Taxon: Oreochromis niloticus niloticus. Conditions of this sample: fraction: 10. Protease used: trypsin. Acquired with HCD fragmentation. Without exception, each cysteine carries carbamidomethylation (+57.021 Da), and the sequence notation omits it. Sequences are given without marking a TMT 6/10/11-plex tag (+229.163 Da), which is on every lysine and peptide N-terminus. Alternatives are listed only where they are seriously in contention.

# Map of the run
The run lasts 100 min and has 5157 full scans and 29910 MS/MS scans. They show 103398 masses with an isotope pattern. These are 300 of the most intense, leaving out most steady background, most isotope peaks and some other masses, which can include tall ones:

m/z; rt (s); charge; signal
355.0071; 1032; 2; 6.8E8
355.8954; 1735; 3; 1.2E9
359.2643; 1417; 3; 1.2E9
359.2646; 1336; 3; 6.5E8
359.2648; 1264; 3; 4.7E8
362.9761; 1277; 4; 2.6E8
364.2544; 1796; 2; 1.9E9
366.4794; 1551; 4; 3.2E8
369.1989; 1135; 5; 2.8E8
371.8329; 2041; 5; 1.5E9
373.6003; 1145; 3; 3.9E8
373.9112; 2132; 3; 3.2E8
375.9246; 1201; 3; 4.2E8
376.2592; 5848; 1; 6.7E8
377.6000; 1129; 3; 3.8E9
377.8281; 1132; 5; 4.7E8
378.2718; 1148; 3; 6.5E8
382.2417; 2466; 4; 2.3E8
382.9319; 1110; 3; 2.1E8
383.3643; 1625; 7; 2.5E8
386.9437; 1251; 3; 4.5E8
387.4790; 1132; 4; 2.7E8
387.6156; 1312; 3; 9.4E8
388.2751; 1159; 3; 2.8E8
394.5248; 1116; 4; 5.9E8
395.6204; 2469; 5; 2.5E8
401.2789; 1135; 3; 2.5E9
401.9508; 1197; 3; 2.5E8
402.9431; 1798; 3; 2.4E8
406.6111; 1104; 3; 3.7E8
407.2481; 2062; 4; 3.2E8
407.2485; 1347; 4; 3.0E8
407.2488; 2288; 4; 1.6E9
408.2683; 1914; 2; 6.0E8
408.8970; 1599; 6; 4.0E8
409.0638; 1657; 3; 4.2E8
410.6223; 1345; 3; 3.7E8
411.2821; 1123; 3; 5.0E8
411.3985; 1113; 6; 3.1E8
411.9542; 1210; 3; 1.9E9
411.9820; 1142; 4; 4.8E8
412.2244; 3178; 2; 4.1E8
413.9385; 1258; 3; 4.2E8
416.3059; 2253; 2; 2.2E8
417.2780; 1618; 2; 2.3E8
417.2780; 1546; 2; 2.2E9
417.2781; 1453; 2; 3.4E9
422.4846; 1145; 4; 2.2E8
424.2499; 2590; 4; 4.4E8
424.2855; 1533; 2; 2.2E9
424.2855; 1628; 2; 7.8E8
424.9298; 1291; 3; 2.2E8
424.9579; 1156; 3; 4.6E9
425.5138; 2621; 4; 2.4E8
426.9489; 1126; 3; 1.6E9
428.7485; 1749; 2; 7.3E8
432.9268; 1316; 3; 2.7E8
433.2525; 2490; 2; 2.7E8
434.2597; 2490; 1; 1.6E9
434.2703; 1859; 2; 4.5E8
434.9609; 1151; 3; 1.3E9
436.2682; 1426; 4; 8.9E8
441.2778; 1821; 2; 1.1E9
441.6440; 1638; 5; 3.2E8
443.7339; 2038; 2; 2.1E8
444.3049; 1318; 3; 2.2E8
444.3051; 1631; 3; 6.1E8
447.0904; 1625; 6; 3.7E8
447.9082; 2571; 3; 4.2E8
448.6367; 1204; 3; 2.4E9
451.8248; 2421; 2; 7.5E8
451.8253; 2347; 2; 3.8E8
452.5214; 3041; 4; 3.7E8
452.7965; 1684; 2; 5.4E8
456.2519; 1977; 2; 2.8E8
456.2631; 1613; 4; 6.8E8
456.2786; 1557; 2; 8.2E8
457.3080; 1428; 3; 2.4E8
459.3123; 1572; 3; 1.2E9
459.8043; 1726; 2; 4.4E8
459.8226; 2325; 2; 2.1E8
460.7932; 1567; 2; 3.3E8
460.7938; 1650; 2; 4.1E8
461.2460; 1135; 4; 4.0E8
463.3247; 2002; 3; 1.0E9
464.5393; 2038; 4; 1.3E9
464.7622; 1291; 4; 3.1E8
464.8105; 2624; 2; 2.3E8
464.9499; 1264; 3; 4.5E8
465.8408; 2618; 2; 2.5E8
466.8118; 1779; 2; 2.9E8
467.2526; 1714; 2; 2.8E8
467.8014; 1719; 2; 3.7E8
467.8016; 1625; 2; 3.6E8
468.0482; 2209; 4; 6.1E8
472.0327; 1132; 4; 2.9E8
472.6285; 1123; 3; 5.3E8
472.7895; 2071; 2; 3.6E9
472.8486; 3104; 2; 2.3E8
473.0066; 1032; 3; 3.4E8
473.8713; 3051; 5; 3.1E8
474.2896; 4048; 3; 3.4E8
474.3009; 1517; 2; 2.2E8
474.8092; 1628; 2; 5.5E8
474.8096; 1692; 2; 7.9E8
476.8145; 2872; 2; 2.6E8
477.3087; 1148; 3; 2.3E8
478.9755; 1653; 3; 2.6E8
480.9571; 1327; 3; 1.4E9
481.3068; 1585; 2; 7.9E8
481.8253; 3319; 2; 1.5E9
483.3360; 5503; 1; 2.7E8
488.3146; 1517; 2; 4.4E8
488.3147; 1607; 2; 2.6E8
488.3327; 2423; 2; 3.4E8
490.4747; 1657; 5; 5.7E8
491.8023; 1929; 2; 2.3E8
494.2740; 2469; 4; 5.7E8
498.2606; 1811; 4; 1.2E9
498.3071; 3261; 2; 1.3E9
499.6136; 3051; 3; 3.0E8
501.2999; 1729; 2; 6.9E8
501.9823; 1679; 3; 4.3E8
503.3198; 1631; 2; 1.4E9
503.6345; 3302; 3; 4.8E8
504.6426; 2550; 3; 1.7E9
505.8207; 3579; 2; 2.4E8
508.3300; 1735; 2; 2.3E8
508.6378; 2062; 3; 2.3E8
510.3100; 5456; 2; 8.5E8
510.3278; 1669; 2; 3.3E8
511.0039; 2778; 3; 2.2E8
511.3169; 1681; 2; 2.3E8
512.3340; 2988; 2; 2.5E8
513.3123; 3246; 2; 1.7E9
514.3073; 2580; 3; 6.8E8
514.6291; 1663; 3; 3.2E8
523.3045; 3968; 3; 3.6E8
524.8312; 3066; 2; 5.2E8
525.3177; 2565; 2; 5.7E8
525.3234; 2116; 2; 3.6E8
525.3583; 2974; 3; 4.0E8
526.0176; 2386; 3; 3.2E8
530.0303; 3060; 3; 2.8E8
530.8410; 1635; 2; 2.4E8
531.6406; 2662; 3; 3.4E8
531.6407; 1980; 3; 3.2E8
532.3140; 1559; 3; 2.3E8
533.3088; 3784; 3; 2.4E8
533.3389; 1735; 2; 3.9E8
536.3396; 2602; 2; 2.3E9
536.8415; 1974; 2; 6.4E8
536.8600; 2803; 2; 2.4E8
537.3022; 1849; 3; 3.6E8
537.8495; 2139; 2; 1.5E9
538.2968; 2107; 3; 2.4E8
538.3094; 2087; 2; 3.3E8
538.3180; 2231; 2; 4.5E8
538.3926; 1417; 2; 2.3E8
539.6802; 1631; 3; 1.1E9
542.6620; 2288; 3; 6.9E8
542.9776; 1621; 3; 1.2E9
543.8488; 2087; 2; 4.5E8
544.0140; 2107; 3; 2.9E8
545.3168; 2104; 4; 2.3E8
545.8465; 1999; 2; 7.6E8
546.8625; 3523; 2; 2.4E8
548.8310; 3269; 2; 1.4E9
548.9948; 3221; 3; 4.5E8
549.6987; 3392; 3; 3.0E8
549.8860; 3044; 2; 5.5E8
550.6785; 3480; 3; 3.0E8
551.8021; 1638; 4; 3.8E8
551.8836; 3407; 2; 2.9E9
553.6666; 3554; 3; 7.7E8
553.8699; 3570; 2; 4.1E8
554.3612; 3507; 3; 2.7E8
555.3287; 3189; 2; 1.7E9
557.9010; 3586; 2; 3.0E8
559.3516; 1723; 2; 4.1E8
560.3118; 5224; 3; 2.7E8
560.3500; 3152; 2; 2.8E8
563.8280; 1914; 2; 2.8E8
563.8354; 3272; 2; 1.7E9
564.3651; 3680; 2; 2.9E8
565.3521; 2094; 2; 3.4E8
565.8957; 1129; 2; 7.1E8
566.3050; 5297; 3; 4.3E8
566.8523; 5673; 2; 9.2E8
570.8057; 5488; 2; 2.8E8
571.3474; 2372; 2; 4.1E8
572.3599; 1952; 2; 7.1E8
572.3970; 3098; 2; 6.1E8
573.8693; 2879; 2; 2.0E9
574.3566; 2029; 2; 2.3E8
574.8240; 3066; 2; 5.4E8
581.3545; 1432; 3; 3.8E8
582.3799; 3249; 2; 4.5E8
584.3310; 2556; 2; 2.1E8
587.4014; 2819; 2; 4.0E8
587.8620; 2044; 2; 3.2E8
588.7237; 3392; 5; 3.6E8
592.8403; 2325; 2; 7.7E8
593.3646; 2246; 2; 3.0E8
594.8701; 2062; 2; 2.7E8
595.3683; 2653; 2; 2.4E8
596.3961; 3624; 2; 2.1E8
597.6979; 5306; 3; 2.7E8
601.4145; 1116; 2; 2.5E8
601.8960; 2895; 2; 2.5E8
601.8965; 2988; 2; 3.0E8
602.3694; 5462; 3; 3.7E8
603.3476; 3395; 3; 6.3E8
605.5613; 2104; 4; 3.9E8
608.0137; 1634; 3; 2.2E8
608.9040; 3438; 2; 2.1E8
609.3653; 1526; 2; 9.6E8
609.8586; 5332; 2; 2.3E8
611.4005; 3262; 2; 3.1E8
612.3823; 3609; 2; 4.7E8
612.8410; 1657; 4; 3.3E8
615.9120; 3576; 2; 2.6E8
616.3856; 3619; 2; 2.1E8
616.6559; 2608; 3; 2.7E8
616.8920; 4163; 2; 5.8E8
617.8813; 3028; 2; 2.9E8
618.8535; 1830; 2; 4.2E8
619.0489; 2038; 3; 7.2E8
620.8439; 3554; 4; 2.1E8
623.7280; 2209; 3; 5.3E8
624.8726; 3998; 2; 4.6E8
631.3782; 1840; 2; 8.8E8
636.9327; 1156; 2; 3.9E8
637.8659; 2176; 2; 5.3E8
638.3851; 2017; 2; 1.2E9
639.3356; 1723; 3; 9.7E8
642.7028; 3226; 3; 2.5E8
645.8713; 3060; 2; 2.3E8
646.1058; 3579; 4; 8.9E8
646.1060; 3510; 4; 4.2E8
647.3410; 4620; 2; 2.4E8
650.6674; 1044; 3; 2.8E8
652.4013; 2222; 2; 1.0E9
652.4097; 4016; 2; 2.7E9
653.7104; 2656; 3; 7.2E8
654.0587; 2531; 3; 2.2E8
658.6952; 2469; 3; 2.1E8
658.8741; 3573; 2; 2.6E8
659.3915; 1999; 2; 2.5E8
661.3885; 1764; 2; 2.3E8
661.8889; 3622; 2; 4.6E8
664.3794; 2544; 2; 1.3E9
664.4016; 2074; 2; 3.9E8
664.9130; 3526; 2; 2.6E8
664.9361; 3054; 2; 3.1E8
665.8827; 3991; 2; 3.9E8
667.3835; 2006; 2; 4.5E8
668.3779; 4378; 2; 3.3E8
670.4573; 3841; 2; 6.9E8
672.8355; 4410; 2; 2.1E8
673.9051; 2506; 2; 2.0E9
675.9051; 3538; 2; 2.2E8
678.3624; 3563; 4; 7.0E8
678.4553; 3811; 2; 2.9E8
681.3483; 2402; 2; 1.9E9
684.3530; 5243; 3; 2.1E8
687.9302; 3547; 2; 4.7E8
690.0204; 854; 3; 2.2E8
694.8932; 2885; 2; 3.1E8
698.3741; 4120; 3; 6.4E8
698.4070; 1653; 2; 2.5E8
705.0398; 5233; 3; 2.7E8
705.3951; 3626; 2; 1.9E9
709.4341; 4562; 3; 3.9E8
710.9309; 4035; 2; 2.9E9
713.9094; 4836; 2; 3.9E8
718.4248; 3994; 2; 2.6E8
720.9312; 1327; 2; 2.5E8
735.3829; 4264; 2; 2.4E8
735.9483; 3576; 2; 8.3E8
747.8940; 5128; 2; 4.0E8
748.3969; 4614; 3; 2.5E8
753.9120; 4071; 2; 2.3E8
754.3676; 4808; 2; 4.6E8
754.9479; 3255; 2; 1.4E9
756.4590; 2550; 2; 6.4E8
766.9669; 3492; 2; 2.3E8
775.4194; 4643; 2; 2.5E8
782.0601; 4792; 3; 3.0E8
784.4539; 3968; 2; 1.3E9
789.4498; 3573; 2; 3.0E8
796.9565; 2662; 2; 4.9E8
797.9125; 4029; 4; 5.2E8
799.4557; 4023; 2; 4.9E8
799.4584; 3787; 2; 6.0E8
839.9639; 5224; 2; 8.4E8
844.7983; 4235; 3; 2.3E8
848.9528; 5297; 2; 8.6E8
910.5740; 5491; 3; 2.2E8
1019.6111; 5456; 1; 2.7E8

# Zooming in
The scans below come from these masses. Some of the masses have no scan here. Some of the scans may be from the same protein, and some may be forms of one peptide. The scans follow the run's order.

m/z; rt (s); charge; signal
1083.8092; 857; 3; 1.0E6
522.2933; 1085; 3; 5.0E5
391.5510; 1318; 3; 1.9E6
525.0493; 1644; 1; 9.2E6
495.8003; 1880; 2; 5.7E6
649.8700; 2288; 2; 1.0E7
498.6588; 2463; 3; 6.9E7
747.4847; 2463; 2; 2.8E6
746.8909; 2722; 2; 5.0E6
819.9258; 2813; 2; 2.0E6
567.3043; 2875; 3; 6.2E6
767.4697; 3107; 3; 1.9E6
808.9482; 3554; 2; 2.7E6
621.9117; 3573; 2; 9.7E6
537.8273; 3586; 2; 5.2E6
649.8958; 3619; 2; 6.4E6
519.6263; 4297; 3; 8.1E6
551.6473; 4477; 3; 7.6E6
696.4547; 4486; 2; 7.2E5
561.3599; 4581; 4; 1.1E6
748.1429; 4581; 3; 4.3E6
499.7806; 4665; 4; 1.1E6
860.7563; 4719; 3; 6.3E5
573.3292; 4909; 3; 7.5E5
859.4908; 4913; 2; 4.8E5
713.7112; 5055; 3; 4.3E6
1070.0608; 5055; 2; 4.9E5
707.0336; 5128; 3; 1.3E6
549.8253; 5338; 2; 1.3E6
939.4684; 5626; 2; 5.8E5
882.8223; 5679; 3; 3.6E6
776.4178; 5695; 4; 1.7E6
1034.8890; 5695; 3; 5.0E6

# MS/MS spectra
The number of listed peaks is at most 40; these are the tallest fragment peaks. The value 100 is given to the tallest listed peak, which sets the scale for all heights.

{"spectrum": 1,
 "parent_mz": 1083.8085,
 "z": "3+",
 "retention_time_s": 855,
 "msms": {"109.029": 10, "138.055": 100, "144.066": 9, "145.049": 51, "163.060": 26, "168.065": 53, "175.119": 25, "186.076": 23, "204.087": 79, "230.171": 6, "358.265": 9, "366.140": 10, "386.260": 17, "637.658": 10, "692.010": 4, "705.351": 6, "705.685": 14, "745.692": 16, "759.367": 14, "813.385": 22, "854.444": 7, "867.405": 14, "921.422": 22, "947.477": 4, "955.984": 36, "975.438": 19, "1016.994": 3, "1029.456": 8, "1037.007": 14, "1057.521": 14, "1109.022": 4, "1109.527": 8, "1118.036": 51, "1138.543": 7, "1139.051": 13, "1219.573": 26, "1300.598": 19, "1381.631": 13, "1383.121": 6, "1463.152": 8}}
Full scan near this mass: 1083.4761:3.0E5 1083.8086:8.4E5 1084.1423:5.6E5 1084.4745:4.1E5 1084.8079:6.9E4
Peptide: not identified

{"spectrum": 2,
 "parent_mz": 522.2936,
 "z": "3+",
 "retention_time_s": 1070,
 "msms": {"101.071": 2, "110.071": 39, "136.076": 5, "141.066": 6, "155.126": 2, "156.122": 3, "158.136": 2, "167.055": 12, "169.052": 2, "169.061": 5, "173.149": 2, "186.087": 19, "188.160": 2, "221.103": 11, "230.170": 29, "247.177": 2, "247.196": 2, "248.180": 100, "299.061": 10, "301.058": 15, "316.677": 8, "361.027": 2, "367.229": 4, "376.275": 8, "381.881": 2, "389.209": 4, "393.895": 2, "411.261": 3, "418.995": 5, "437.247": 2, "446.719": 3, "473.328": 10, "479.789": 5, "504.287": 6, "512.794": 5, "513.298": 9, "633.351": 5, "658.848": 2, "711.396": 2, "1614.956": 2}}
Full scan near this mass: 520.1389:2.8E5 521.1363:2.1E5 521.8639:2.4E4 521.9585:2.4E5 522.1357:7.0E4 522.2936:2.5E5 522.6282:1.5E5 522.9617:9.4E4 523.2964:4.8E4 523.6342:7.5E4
Peptide: HHQMEVTPK (0.85); alternatively another sequence or form (0.15)
Protein: Serine/threonine-protein kinase TAO3 (TAOK3, A0A669DQV6)
Interpreted peaks: imm H 110.07; cleaved tag 230.17; y2 473.33; y1 376.28; b3²⁺ 316.68; b2 504.29; b1 367.23; b5²⁺ 446.72; imm Q 101.07

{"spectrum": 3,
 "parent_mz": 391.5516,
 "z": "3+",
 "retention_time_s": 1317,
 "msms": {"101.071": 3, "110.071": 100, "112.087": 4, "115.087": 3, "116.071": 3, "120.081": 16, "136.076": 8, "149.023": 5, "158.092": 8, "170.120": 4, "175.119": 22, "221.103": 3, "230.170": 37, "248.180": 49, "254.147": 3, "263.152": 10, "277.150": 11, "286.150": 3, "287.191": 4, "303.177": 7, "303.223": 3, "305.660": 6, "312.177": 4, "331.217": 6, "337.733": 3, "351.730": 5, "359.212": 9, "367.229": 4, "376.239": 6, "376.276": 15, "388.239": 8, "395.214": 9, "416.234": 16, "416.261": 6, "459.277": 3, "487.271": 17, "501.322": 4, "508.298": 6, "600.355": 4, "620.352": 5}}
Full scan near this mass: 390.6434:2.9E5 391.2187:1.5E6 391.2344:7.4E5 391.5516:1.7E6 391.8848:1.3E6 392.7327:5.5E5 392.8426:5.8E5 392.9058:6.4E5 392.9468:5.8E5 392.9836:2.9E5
Peptide: GEHGFIGAR (0.99)
Protein: Fascin (LOC100693740, I3IUE0)
Interpreted peaks: imm H 110.07; cleaved tag 230.17; y1 175.12; imm F 120.08; b2 416.23; b3²⁺ 277.15; y1-NH3 158.09; a2 388.24; y3 303.18; y4 416.26; b4²⁺ 305.66; y6 620.35; b1 287.19; imm R-NH3 112.09; y3-NH3 286.15

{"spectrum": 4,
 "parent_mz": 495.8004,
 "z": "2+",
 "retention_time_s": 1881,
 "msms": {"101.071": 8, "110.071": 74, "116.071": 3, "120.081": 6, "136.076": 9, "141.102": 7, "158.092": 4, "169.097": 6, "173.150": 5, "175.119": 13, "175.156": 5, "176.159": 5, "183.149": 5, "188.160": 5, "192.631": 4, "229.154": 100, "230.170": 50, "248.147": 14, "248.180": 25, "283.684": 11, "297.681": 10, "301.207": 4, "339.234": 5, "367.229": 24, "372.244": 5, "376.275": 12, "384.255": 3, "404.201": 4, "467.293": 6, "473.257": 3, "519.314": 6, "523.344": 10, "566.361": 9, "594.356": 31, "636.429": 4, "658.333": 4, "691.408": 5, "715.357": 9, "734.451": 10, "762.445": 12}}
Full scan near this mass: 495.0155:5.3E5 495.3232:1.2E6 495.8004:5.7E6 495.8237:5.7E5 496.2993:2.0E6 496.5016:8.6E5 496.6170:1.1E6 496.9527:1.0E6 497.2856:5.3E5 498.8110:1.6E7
Peptide: HQVPAPI (0.25); alternatively another sequence or form (0.75)
Protein: Synaptophysin-like 1 (sypl1, I3KJH1), if the peptide is right
Interpreted peaks: y2 229.15; imm H 110.07; cleaved tag 230.17; b3 594.36; b1 367.23; b5 762.45; a5 734.45; a3 566.36; imm Q 101.07; PA-CO internal 141.10; PA internal 169.10; a2 467.29; a1 339.23; b4 691.41

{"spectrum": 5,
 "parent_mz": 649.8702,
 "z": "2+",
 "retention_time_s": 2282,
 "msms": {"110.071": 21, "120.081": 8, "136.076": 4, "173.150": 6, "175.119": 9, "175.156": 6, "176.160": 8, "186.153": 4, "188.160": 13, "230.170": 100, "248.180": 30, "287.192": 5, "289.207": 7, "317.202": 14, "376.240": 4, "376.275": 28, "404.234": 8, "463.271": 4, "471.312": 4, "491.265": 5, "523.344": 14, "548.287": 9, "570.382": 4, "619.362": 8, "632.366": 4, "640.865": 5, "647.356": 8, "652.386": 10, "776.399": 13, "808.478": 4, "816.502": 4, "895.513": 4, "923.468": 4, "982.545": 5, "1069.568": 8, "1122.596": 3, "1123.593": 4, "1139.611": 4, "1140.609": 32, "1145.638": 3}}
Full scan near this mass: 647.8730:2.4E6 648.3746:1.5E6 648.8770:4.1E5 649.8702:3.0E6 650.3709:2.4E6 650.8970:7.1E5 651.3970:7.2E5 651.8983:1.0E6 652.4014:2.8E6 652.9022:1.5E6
Peptide: SSSGVEFK (0.99)
Protein: Non-selective voltage-gated ion channel VDAC2 (VDAC2, A0A669DNM2)
Interpreted peaks: cleaved tag 230.17; y1 376.28; y2 523.34; b1 317.20; b6 776.40; y3 652.39; b4 548.29; a5 619.36; b5 647.36; b2 404.23; imm F 120.08; a1 289.21; y7 982.55; b3 491.27; precursor-H2O²⁺ 640.87; b7 923.47; y6 895.51; y5 808.48; a2 376.24; a3 463.27

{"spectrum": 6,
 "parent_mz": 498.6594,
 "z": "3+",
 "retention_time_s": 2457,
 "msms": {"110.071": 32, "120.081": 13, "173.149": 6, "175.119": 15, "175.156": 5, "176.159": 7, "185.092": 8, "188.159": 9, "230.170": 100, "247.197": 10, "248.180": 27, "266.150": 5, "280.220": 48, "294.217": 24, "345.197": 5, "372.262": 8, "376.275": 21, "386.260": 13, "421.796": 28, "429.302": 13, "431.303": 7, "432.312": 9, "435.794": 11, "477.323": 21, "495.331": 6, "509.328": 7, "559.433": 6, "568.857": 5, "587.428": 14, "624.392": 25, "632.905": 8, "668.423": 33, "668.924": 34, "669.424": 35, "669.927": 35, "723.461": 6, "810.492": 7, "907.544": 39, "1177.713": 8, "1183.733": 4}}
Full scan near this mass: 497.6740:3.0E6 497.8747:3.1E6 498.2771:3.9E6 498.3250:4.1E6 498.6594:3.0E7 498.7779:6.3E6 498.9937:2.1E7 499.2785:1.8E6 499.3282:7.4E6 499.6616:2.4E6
Peptide: KPSVFTK (0.99)
Protein: pancreatic elastase II (ela2, A0A669DNI8)
Interpreted peaks: cleaved tag 230.17; y6 907.54; y3 624.39; b1²⁺ 294.22; y1 376.28; y2 477.32; b1 587.43; b3²⁺ 386.26; imm F 120.08; b4²⁺ 435.79; b5²⁺ 509.33; y5 810.49; a1 559.43; y4 723.46

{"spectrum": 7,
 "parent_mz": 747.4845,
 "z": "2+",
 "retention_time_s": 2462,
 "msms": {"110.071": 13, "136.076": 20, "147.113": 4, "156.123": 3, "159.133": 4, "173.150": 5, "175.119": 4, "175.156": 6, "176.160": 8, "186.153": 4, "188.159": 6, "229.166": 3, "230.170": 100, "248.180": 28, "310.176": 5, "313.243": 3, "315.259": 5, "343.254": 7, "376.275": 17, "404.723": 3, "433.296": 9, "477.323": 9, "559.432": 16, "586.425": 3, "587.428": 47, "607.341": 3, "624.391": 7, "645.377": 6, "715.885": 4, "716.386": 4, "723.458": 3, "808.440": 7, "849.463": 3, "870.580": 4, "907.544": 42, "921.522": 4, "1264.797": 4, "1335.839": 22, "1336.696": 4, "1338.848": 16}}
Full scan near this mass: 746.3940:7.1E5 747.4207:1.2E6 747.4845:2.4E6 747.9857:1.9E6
Same neutral mass as scan 6, in a different charge state and at about the same time. Recurring here: that scan's b1, y1, y2, y3, y4 and y6.
Peptide: KPSVFTK (0.99)
Protein: pancreatic elastase II (ela2, A0A669DNI8)
Interpreted peaks: cleaved tag 230.17; b1 587.43; y6 907.54; y1 376.28; a1 559.43; y2 477.32; y3 624.39; b4 870.58; y4 723.46

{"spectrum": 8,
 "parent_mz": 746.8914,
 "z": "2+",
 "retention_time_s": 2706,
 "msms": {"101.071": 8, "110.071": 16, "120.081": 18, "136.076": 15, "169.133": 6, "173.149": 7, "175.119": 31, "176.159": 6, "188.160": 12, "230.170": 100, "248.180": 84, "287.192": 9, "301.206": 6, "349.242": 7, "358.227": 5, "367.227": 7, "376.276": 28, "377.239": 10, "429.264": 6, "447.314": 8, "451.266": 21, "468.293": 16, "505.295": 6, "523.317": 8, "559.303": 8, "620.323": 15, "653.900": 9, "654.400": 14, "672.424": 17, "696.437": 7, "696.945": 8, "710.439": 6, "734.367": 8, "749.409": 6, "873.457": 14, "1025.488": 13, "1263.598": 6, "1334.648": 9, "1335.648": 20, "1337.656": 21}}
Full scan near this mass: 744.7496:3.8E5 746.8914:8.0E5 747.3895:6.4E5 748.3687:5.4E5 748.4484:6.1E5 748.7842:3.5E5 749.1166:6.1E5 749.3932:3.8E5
Peptide: FQDNYQPPVR (0.90)
Protein: Mitogen-activated protein kinase (MAPK3, A0A669BLR1)
Interpreted peaks: cleaved tag 230.17; y1 175.12; y4-NH3 451.27; imm F 120.08; y4 468.29; b3 620.32; imm Y 136.08; y7 873.46; b6 1025.49; b1 377.24; b4 734.37; imm Q 101.07; a1 349.24; b2 505.30

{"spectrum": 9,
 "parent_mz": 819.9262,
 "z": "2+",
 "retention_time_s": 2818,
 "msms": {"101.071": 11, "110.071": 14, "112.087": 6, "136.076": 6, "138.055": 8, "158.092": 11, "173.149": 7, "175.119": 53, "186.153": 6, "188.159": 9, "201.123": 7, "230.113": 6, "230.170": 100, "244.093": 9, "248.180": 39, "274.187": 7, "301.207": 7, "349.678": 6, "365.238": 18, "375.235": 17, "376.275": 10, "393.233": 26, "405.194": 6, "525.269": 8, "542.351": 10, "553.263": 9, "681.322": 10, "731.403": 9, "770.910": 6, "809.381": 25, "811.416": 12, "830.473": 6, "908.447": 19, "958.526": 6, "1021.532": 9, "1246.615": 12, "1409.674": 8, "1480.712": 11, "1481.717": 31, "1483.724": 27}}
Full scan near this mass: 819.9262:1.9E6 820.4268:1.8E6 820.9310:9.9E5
Peptide: YCQQVLNETVR (0.99)
Protein: Cytochrome P450, family 20, subfamily A, polypeptide 1 (CYP20A1, A0A669CZ82)
Interpreted peaks: cleaved tag 230.17; y1 175.12; b1 393.23; b4 809.38; b5 908.45; a1 365.24; y3 375.24; precursor-NH3²⁺ 811.42; y10 1246.62; imm Q 101.07; y1-NH3 158.09; b3 681.32; b2 553.26; y6 731.40; NE internal 244.09; b6 1021.53; a2 525.27; y2 274.19; TV internal 201.12; y7 830.47; y8 958.53; imm Y 136.08; imm R-NH3 112.09

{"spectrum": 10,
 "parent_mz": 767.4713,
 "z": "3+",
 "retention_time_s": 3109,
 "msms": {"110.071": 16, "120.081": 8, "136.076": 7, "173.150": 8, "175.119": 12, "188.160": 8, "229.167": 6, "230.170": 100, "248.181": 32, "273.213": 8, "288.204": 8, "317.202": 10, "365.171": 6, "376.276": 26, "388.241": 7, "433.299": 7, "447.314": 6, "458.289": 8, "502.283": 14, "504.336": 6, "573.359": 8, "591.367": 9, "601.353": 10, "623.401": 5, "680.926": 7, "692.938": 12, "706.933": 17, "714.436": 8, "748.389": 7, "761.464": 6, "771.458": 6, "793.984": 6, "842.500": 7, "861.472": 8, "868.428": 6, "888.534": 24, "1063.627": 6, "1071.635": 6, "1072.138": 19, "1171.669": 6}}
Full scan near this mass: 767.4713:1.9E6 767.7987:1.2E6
Peptide: SANVLGAVNKPLSSAGK (0.99)
Protein: PDS5 cohesin associated factor B (PDS5B, I3K476)
Interpreted peaks: cleaved tag 230.17; y1 376.28; y7 888.53; b10²⁺ 706.93; b3 502.28; b1 317.20; b4 601.35; y4 591.37; b5 714.44; y4-H2O 573.36; b2 388.24; b7 842.50; y2 433.30; precursor-H2O³⁺ 761.46; y12²⁺ 793.98; b6 771.46; y3 504.34; y8²⁺ 623.40

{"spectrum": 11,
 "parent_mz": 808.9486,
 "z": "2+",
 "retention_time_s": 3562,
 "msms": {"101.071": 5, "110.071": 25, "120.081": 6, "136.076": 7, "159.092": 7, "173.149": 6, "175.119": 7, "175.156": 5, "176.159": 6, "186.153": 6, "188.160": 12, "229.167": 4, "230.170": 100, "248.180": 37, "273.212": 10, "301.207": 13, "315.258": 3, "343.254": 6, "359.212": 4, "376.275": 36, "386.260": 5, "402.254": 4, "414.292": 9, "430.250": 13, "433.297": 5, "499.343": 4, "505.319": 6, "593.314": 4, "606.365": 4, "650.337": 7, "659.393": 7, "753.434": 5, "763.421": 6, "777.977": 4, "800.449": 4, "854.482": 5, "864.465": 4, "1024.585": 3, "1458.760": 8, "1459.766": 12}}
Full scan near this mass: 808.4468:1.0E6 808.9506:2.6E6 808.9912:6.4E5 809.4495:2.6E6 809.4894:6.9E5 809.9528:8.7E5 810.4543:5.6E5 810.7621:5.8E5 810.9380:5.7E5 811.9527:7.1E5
Peptide: AEYGLTFTEK (0.99)
Protein: Non-selective voltage-gated ion channel VDAC2 (VDAC2, A0A669DNM2)
Interpreted peaks: cleaved tag 230.17; y1 376.28; b1 301.21; b2 430.25; a1 273.21; imm Y 136.08; b4 650.34; imm F 120.08; b5 763.42; y2 505.32; y4 753.43; y5 854.48; a2 402.25; y3 606.37; b6 864.47; b3 593.31; y7 1024.59

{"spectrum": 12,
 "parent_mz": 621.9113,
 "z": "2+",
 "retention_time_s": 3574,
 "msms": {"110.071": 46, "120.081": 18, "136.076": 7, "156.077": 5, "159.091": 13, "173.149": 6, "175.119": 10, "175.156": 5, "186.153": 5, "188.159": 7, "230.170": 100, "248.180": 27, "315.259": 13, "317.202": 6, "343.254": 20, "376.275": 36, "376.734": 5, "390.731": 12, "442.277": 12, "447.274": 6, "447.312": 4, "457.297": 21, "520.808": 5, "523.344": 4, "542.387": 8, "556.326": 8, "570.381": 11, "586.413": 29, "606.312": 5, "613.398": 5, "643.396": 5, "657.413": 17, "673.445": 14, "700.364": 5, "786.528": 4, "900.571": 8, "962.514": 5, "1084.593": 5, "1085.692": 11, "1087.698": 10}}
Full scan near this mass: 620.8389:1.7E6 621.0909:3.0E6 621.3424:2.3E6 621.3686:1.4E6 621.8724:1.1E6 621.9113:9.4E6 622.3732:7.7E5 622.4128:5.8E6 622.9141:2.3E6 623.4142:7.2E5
Peptide: LNLSPLK (0.40); alternatively INLSPIK (0.40); alternatively another sequence or form (0.20)
These differ only by I and L, which have the same mass.
Protein: Synaptophysin-like 1 (sypl1, I3KJH1)
Interpreted peaks for the leading candidate: cleaved tag 230.17; y1 376.28; y3 586.41; b2 457.30; b1 343.25; b4 657.41; y4 673.45; a1 315.26; y6-NH3²⁺ 442.28; b3 570.38; a3 542.39; y6 900.57; precursor-NH3²⁺ 613.40; y5 786.53

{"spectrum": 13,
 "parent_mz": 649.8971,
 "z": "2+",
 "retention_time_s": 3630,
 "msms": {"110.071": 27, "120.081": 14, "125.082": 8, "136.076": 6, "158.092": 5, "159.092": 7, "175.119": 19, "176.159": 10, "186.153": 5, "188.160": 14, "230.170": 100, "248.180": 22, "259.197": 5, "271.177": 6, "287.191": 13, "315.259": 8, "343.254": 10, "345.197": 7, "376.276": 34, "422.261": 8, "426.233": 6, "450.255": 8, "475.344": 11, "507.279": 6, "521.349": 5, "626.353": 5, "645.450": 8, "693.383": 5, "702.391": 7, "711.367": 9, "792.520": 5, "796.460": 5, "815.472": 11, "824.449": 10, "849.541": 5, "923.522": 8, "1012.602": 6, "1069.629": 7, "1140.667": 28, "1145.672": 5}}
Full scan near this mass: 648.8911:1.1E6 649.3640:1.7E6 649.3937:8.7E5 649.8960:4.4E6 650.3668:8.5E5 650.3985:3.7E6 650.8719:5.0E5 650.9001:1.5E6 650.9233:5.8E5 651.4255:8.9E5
Peptide: GYGFGLVK (0.99)
Protein: Non-selective voltage-gated ion channel VDAC2 (VDAC2, A0A669DNM2)
Interpreted peaks: cleaved tag 230.17; y1 376.28; imm F 120.08; b1 287.19; y2 475.34; b6 824.45; b5 711.37; b7 923.52; y4 645.45; b2 450.26; a2 422.26; b3 507.28; imm Y 136.08; y7 1012.60; y6 849.54; y5 792.52; a1 259.20; a6 796.46

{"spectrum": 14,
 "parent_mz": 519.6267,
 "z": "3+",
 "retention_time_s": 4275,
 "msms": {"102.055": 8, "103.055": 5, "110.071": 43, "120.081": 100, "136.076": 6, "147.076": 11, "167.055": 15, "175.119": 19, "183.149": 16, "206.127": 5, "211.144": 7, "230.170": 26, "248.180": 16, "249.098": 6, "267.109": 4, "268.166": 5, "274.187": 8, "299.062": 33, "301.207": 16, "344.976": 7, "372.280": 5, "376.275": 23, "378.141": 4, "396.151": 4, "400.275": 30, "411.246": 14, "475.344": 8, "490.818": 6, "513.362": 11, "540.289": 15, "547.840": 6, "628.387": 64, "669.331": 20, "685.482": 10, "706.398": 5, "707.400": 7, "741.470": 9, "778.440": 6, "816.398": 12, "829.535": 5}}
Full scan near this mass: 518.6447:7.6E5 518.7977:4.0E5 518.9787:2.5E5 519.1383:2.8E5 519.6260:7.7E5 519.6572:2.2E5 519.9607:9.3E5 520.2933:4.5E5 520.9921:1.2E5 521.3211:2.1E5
Peptide: AVIDLFEEHVR (0.99)
Protein: Adenine phosphoribosyltransferase (APRT, A0A669C271)
Interpreted peaks: imm F 120.08; b4 628.39; imm H 110.07; b2 400.28; cleaved tag 230.17; y5 669.33; y1 175.12; b1 301.21; y4 540.29; y3 411.25; y6 816.40; b3 513.36; b5 741.47; imm E 102.06; y2 274.19; EH-H2O internal 249.10; a2 372.28; y3²⁺ 206.13; EEH-H2O internal 378.14; EH internal 267.11; EEH internal 396.15

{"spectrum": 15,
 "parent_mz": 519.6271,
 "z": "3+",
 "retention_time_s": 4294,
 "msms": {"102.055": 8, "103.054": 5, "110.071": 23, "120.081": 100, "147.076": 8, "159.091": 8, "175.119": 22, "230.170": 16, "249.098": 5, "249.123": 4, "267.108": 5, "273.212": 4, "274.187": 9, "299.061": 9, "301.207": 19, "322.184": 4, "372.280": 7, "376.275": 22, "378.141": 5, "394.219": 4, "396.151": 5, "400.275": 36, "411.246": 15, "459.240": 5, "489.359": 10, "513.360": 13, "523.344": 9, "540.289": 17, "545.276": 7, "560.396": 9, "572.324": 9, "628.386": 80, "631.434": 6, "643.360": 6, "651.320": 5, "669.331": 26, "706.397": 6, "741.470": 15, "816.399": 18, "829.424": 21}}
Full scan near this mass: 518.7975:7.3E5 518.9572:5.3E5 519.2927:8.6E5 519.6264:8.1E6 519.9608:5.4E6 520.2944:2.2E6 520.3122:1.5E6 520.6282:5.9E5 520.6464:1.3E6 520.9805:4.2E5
Same precursor as scan 14 and at about the same time. Shared peaks include scan 14's b4, b5, y1, y2, y3, y4, y5 and y6.
Peptide: AVIDLFEEHVR (0.99)
Protein: Adenine phosphoribosyltransferase (APRT, A0A669C271)
Interpreted peaks: imm F 120.08; b4 628.39; b2 400.28; y5 669.33; imm H 110.07; y1 175.12; b1 301.21; y6 816.40; y4 540.29; cleaved tag 230.17; y3 411.25; b5 741.47; b3 513.36; y2 274.19; imm E 102.06; a2 372.28; EEH internal 396.15; EH internal 267.11; EEH-H2O internal 378.14; EH-H2O internal 249.10; y5-H2O 651.32; a1 273.21; y3-NH3 394.22
Probably co-isolated: DNLAADVAALK, charge 3, m/z 520.31; its peaks: y1 376.28; b2 459.24; y2 489.36; y3 560.40; b3 572.32; y4 631.43; b4 643.36; b6 829.42

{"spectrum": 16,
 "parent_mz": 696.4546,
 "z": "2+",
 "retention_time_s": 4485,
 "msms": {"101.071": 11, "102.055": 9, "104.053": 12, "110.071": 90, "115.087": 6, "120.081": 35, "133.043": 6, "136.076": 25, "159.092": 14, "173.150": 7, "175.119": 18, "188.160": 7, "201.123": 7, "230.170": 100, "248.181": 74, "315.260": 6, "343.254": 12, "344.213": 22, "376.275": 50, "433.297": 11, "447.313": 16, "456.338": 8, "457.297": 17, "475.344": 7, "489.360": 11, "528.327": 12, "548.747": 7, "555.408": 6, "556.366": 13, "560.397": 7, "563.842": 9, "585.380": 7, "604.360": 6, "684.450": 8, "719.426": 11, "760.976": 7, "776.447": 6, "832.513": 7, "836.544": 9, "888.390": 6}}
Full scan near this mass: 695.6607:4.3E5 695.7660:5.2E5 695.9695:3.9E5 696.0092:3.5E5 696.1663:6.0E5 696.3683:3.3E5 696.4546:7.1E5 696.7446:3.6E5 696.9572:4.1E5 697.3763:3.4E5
Peptide: NLVYLIAK (0.99)
Protein: Alpha-L-iduronidase (IDUA, I3JYT4)
Interpreted peaks: cleaved tag 230.17; y1 376.28; imm Y 136.08; b1 344.21; b2 457.30; y2 447.31; b3 556.37; b4 719.43; y5 836.54; y3 560.40; b5 832.51

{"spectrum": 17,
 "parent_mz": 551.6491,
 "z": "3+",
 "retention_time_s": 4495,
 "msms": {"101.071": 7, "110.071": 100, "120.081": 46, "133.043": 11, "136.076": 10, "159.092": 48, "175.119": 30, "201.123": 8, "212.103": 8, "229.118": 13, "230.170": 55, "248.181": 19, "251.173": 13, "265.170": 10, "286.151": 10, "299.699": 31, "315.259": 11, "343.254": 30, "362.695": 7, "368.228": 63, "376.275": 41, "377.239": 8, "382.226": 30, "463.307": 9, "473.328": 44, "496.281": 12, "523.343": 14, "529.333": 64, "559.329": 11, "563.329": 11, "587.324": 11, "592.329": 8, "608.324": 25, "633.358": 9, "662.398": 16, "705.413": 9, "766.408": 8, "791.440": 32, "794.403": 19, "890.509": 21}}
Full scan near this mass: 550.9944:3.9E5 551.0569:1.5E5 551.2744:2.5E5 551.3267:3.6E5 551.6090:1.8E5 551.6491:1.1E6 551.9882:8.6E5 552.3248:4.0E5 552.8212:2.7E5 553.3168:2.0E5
Peptide: IWPHVEVFLQR (0.90)
Protein: GTP:AMP phosphotransferase AK3, mitochondrial (ak3, A0A669CV18)
Interpreted peaks: imm H 110.07; b2 529.33; cleaved tag 230.17; imm W 159.09; imm F 120.08; y6 791.44; y1 175.12; b1 343.25; b4²⁺ 382.23; y7 890.51; y5 662.40; VE internal 229.12; b6²⁺ 496.28; a1 315.26; y4 563.33; y2-NH3 286.15; VE-CO internal 201.12; imm Q 101.07

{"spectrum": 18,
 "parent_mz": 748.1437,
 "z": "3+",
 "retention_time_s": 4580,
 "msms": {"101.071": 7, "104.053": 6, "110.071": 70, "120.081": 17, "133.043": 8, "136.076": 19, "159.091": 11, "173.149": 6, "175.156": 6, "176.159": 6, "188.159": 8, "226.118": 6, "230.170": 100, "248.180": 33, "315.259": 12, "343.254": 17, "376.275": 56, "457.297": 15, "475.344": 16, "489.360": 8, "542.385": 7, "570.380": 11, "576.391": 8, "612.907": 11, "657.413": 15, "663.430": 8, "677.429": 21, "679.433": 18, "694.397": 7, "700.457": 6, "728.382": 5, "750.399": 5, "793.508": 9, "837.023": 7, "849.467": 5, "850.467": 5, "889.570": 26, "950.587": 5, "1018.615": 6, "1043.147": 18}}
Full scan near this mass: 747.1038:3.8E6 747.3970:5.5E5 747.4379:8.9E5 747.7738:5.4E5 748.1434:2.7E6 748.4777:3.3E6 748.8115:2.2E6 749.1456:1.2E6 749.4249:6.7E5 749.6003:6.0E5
Peptide: LNLSPLKEPIGFVK (0.99)
Protein: Synaptophysin-like 1 (sypl1, I3KJH1)
Interpreted peaks: cleaved tag 230.17; y1 376.28; y6 889.57; b8²⁺ 677.43; y4 679.43; imm F 120.08; b1 343.25; y2 475.34; b2 457.30; b4 657.41; a1 315.26; b3 570.38; b7²⁺ 612.91; y10²⁺ 793.51; y11²⁺ 837.02; a3 542.39; y7 1018.62; y13²⁺ 950.59

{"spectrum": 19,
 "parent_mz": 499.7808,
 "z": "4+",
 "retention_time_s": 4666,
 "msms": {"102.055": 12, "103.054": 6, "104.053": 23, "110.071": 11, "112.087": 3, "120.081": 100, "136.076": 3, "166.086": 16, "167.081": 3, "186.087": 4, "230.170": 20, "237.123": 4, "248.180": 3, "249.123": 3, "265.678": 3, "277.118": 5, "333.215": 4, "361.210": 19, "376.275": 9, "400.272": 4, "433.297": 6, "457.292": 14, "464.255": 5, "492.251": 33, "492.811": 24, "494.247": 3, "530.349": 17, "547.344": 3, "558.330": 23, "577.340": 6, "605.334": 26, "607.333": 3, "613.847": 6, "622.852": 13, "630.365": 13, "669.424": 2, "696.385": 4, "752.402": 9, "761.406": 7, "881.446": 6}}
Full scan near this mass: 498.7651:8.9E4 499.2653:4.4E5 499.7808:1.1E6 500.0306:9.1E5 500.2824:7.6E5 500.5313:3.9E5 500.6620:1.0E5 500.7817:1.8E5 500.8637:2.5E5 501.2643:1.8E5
Peptide: unidentified

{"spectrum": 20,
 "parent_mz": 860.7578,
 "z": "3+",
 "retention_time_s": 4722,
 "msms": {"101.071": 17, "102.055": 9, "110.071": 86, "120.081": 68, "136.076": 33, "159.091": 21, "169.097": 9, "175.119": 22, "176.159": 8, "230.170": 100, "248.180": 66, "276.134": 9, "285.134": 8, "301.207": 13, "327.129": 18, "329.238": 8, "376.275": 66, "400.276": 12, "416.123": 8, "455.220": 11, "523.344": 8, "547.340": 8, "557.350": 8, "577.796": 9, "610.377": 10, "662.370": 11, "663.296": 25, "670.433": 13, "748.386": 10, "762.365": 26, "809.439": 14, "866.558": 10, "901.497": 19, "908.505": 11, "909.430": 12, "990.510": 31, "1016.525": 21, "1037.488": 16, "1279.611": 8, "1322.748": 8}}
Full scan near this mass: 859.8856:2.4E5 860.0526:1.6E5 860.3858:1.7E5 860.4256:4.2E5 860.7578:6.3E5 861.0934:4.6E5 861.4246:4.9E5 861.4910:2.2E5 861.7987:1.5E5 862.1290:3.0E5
Peptide: ASCDVFQLEFHN(+0.98)GAYSFK as its M+1 isotope (0.90)
Protein: Fascin (LOC100693740, I3IUE0)
Interpreted peaks: cleaved tag 230.17; imm H 110.07; imm F 120.08; y1 376.28; imm Y 136.08; b5 762.37; b4 663.30; y7 1016.53; y6 901.50; imm Q 101.07; b7 1037.49; b1 301.21; b6 909.43; y3 610.38; imm E 102.06; FQ internal 276.13; y2 523.34; b9 1279.61; FH internal 285.13

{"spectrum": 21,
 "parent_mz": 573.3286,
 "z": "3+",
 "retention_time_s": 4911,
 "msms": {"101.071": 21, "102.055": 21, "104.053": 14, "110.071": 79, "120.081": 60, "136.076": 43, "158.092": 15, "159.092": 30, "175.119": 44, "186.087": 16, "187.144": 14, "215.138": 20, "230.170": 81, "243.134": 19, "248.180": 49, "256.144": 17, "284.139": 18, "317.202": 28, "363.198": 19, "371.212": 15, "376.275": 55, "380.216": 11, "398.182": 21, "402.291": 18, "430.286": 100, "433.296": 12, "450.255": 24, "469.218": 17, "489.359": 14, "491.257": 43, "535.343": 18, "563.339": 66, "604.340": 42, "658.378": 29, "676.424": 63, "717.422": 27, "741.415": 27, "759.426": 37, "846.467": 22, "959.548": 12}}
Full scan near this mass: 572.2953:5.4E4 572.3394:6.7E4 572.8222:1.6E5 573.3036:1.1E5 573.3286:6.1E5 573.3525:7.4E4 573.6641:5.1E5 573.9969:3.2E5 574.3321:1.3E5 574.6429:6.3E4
Peptide: SIPMTLELLQSTR (0.99)
Protein: Transcription elongation factor (TCEA1, A0A669BPY8)
Interpreted peaks: b2 430.29; cleaved tag 230.17; y1 175.12; y4 491.26; y5 604.34; b5 759.43; b4 658.38; b1 317.20; y6 717.42; b5-H2O 741.42; y7 846.47; imm Q 101.07; imm E 102.06; y3 363.20; a2 402.29; y1-NH3 158.09; imm M 104.05; y8 959.55

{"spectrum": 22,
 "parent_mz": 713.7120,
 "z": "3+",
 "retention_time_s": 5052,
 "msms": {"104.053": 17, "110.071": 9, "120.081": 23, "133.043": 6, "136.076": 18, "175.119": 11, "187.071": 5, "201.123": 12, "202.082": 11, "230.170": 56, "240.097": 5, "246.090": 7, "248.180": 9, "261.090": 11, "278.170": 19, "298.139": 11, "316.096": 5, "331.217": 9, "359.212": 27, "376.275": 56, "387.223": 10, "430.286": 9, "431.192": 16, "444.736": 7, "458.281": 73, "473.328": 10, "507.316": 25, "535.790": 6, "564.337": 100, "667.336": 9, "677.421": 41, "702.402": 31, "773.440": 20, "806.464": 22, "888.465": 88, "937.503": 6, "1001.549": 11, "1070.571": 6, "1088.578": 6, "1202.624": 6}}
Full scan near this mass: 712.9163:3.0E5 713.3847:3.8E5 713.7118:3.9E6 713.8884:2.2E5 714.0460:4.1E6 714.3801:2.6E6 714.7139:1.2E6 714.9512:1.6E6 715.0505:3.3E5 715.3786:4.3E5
Peptide: EVPFADLSNMEIGMK (0.99)
Protein: Scaffold protein ILK (ILK, A0A669E3A5)
Interpreted peaks: y3 564.34; b6 888.47; b2 458.28; y1 376.28; cleaved tag 230.17; y4 677.42; b4 702.40; b1 359.21; y2 507.32; imm F 120.08; y5 806.46; b5 773.44; imm M 104.05; PFAD internal 431.19; LS internal 201.12; SN internal 202.08; ME internal 261.09; b7 1001.55; a2 430.29; a1 331.22; NM internal 246.09; b9 1202.62; b8 1088.58; b8-H2O 1070.57; y6 937.50; AD internal 187.07

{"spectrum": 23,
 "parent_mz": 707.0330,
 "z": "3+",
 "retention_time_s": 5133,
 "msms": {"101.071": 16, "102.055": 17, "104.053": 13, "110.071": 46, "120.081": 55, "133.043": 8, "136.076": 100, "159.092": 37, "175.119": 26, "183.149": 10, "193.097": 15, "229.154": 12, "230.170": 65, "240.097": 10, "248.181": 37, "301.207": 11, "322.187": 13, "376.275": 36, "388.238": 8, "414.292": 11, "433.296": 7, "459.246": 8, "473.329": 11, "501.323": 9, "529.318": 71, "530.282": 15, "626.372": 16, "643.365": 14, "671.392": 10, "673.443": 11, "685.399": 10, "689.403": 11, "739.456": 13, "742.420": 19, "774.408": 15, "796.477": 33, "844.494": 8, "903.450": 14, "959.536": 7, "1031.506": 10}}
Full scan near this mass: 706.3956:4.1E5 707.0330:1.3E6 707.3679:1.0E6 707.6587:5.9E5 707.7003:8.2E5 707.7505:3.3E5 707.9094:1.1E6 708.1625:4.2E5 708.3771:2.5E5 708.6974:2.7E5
Peptide: ALDPLGYEQEMLAHFR (0.99)
Protein: Geranylgeranyl transferase type-2 subunit alpha (RABGGTA, I3J432)
Interpreted peaks: imm Y 136.08; b3 529.32; cleaved tag 230.17; imm F 120.08; imm H 110.07; b6 796.48; y1 175.12; imm E 102.06; imm Q 101.07; b4 626.37; y4 530.28; y6 774.41; y5 643.37; y7 903.45; y2 322.19; b5 739.46; imm M 104.05; b2 414.29; b1 301.21; y8 1031.51; a3 501.32; y3 459.25; b7 959.54

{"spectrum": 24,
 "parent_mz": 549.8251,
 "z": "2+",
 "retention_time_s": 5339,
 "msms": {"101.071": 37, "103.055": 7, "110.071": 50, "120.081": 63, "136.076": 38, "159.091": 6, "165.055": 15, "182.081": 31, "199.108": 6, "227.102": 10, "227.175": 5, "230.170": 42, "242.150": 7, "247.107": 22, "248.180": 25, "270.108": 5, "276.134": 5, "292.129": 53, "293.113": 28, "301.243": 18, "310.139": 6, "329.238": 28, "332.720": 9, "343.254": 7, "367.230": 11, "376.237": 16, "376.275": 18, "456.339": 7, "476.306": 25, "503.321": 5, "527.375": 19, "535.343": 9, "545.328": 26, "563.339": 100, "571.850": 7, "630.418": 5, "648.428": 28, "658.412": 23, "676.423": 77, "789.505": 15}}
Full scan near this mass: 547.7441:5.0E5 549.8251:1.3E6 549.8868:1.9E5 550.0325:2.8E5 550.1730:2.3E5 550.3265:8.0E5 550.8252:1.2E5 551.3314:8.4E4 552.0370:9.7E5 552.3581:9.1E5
Peptide: VFSLIQY (0.90); alternatively VFSLLQY (0.05)
These differ only by I and L, which have the same mass.
Protein: Adenine phosphoribosyltransferase (APRT, A0A669C271)
Interpreted peaks for the leading candidate: b3 563.34; b4 676.42; imm F 120.08; y2-H2O 292.13; cleaved tag 230.17; imm Y 136.08; imm Q 101.07; y1 182.08; b1 329.24; y2-NH3 293.11; a4 648.43; b3-H2O 545.33; b2 476.31; b4-H2O 658.41; a1 301.24; b5 789.51; a3 535.34; IQ internal 242.15; y2 310.14; LI internal 227.18

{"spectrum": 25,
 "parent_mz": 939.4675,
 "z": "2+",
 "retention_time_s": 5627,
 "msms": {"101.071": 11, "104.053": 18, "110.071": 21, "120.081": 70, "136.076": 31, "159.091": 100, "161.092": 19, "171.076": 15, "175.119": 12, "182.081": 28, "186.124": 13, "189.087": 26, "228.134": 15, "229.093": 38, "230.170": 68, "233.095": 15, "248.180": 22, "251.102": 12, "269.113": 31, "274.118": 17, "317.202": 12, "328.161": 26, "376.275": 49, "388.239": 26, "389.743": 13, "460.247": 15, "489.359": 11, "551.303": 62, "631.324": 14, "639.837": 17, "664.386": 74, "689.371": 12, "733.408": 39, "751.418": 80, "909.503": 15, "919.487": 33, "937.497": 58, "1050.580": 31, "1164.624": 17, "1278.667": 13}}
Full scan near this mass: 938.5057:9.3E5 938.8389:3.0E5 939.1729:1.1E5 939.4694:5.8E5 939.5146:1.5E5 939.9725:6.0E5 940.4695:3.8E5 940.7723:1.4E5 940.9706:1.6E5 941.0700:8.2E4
Peptide: SAYISWINNVMTSY (0.99)
Protein: pancreatic elastase II (ela2, A0A669DNI8)
Interpreted peaks: imm W 159.09; b5 751.42; b4 664.39; cleaved tag 230.17; b3 551.30; b6 937.50; b5-H2O 733.41; NN internal 229.09; b6-H2O 919.49; imm Y 136.08; y2 269.11; b7 1050.58; y1 182.08; TS internal 189.09; b2 388.24; NNV internal 328.16; TS-CO internal 161.09; imm M 104.05; b8 1164.62; SW internal 274.12; a6 909.50; TS-H2O internal 171.08; IN internal 228.13; MT internal 233.10; b9 1278.67; b1 317.20; y2-H2O 251.10

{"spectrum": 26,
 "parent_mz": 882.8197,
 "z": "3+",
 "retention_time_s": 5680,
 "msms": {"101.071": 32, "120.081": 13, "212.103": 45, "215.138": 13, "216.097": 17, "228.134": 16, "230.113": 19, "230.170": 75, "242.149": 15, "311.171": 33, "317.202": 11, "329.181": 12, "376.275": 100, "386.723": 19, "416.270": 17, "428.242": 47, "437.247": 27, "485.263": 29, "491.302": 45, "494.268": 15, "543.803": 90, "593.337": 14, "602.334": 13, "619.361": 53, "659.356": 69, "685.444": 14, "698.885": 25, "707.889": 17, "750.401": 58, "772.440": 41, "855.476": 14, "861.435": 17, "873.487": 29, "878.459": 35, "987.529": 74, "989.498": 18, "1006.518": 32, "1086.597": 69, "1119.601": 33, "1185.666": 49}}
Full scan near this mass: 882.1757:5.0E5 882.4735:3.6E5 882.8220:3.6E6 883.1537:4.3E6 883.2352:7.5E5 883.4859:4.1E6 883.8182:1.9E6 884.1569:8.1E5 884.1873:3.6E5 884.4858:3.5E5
Peptide: SVQDLTNVVQTLLQQMQDK (0.99)
Protein: Heat shock factor binding protein 1b (HSBP1, A0A669EWD4)
Interpreted peaks: y1 376.28; cleaved tag 230.17; b7 987.53; b4 659.36; b8 1086.60; y4 750.40; y3 619.36; b9 1185.67; y2 491.30; QT-H2O internal 212.10; b5 772.44; y5 878.46; LTN-H2O internal 311.17; y7 1119.60; y6 1006.52; imm Q 101.07; b6 873.49; QT internal 230.11; y6-NH3 989.50; y5-NH3 861.44; b2 416.27; TN internal 216.10; VQ internal 228.13; LQ internal 242.15; b6-H2O 855.48; y3-NH3 602.33; LT internal 215.14; LTN internal 329.18; b1 317.20

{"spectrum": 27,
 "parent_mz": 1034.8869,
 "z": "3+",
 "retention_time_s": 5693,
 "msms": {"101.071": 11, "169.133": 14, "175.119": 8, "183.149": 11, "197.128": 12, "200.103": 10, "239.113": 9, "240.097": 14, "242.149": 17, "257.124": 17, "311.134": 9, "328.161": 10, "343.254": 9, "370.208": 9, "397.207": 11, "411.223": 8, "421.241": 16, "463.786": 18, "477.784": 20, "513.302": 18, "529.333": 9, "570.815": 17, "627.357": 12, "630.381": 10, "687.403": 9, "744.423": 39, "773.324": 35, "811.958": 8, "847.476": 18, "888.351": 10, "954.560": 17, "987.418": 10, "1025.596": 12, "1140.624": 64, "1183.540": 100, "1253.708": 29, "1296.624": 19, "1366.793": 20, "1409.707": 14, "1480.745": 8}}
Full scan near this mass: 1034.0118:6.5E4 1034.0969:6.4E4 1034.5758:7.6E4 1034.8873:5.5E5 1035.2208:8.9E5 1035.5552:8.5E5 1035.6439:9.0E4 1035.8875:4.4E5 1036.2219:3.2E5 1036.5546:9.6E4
Peptide: LWTGGPIADILQQALLPVVDYSTCSR (0.99)
Protein: pancreatic elastase II (ela2, A0A669DNI8)
Interpreted peaks: y10 1183.54; b9 1140.62; b5 744.42; y6 773.32; b10 1253.71; b11 1366.79; y11 1296.62; QQ internal 257.12; b7 954.56; LQ internal 242.15; y12 1409.71; PV-CO internal 169.13; PV internal 197.13; b8 1025.60; imm Q 101.07; PIAD internal 397.21; y7 888.35; QA internal 200.10; b3 630.38; y8 987.42; QQA internal 328.16; b4 687.40; b2 529.33; b1 343.25; LQQ internal 370.21; PVVD internal 411.22; y13 1480.75; y1 175.12

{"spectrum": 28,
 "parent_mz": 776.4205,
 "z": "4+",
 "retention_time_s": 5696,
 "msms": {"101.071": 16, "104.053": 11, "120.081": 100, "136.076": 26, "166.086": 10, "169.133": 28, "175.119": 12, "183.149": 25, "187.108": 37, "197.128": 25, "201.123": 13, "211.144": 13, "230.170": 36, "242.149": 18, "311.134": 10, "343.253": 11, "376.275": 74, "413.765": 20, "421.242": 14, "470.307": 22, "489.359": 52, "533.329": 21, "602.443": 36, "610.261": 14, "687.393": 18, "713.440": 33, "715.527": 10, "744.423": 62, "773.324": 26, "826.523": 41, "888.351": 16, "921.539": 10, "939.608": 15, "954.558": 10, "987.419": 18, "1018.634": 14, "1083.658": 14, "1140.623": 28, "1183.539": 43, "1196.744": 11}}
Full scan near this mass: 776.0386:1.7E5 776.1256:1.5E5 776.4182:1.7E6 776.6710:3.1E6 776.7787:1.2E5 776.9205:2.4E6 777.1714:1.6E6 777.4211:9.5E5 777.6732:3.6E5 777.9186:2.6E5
The same neutral mass as scan 27, in a different charge state and at about the same time. Shared peaks include that scan's b5, b7, b9, y1, y6, y7, y8 and y10.
Peptide: LWTGGPIADILQQALLPVVDYSTCSR (0.90)
Protein: pancreatic elastase II (ela2, A0A669DNI8)
Interpreted peaks: b5 744.42; y10 1183.54; cleaved tag 230.17; b9 1140.62; imm Y 136.08; y6 773.32; y8 987.42; imm Q 101.07; y7 888.35; y5 610.26; y1 175.12; b1 343.25; b7 954.56

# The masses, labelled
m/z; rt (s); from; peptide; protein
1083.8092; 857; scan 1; unknown; -
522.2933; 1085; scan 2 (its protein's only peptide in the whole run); HHQMEVTPK; TAOK3 (rests on one peptide)
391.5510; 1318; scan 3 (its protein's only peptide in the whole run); GEHGFIGAR; Fascin (I3IUE0) (rests on one peptide)
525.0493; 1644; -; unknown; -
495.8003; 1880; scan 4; HQVPAPI (only a guess); sypl1, if the peptide is right
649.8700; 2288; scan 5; SSSGVEFK; VDAC2
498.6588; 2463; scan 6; KPSVFTK; ela2
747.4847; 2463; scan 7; KPSVFTK; ela2
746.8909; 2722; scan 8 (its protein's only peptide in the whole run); FQDNYQPPVR; MAPK3 (rests on one peptide)
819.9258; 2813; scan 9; YCQQVLNETVR; CYP20A1
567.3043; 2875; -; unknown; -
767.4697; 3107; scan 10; SANVLGAVNKPLSSAGK; PDS5B
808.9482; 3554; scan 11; AEYGLTFTEK; VDAC2
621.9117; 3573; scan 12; LNLSPLK (I or L uncertain); sypl1
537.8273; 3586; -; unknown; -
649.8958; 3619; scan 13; GYGFGLVK; VDAC2
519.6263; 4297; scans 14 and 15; AVIDLFEEHVR; APRT
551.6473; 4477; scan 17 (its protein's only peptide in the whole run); IWPHVEVFLQR; ak3 (rests on one peptide)
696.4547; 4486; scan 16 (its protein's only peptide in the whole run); NLVYLIAK; IDUA (rests on one peptide)
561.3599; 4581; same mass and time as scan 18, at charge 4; LNLSPLKEPIGFVK; sypl1
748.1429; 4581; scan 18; LNLSPLKEPIGFVK; sypl1
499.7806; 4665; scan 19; unknown; -
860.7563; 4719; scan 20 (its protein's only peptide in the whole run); ASCDVFQLEFHN(+0.98)GAYSFK as its M+1 isotope; Fascin (I3IUE0) (rests on one peptide)
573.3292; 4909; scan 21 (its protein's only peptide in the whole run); SIPMTLELLQSTR; TCEA1 (rests on one peptide)
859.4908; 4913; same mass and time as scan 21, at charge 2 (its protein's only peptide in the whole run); SIPMTLELLQSTR; TCEA1 (rests on one peptide)
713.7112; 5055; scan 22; EVPFADLSNMEIGMK; ILK
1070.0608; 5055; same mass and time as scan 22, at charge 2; EVPFADLSNMEIGMK; ILK
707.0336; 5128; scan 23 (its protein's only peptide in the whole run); ALDPLGYEQEMLAHFR; RABGGTA (rests on one peptide)
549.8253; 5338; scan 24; VFSLIQY; APRT
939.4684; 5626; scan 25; SAYISWINNVMTSY; ela2
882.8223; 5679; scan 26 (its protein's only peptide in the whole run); SVQDLTNVVQTLLQQMQDK; HSBP1 (rests on one peptide)
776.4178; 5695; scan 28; LWTGGPIADILQQALLPVVDYSTCSR; ela2
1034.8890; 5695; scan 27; LWTGGPIADILQQALLPVVDYSTCSR; ela2

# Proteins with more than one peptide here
- Scans 3 and 20: 2 peptides of Fascin (LOC100693740, I3IUE0). These scans cover residues 387-395 and 407-424 of its 492 residues.
- Scans 5, 11 and 13: 3 peptides of Non-selective voltage-gated ion channel VDAC2 (VDAC2, A0A669DNM2). These scans cover residues 41-48, 55-62 and 85-94 of its 303 residues.
- Scans 6, 7, 25, 27 and 28: 3 peptides of pancreatic elastase II (ela2, A0A669DNI8). These scans cover residues 191-216, 276-282 and 284-297 of its 297 residues.
- Scans 12 and 18: 2 peptides of Synaptophysin-like 1 (sypl1, I3KJH1). These scans cover residues 15-28 of its 246 residues. Scan 4 may belong here too.
- Scans 14, 15 and 24: 2 peptides of Adenine phosphoribosyltransferase (APRT, A0A669C271). These scans cover residues 44-54 and 175-181 of its 181 residues.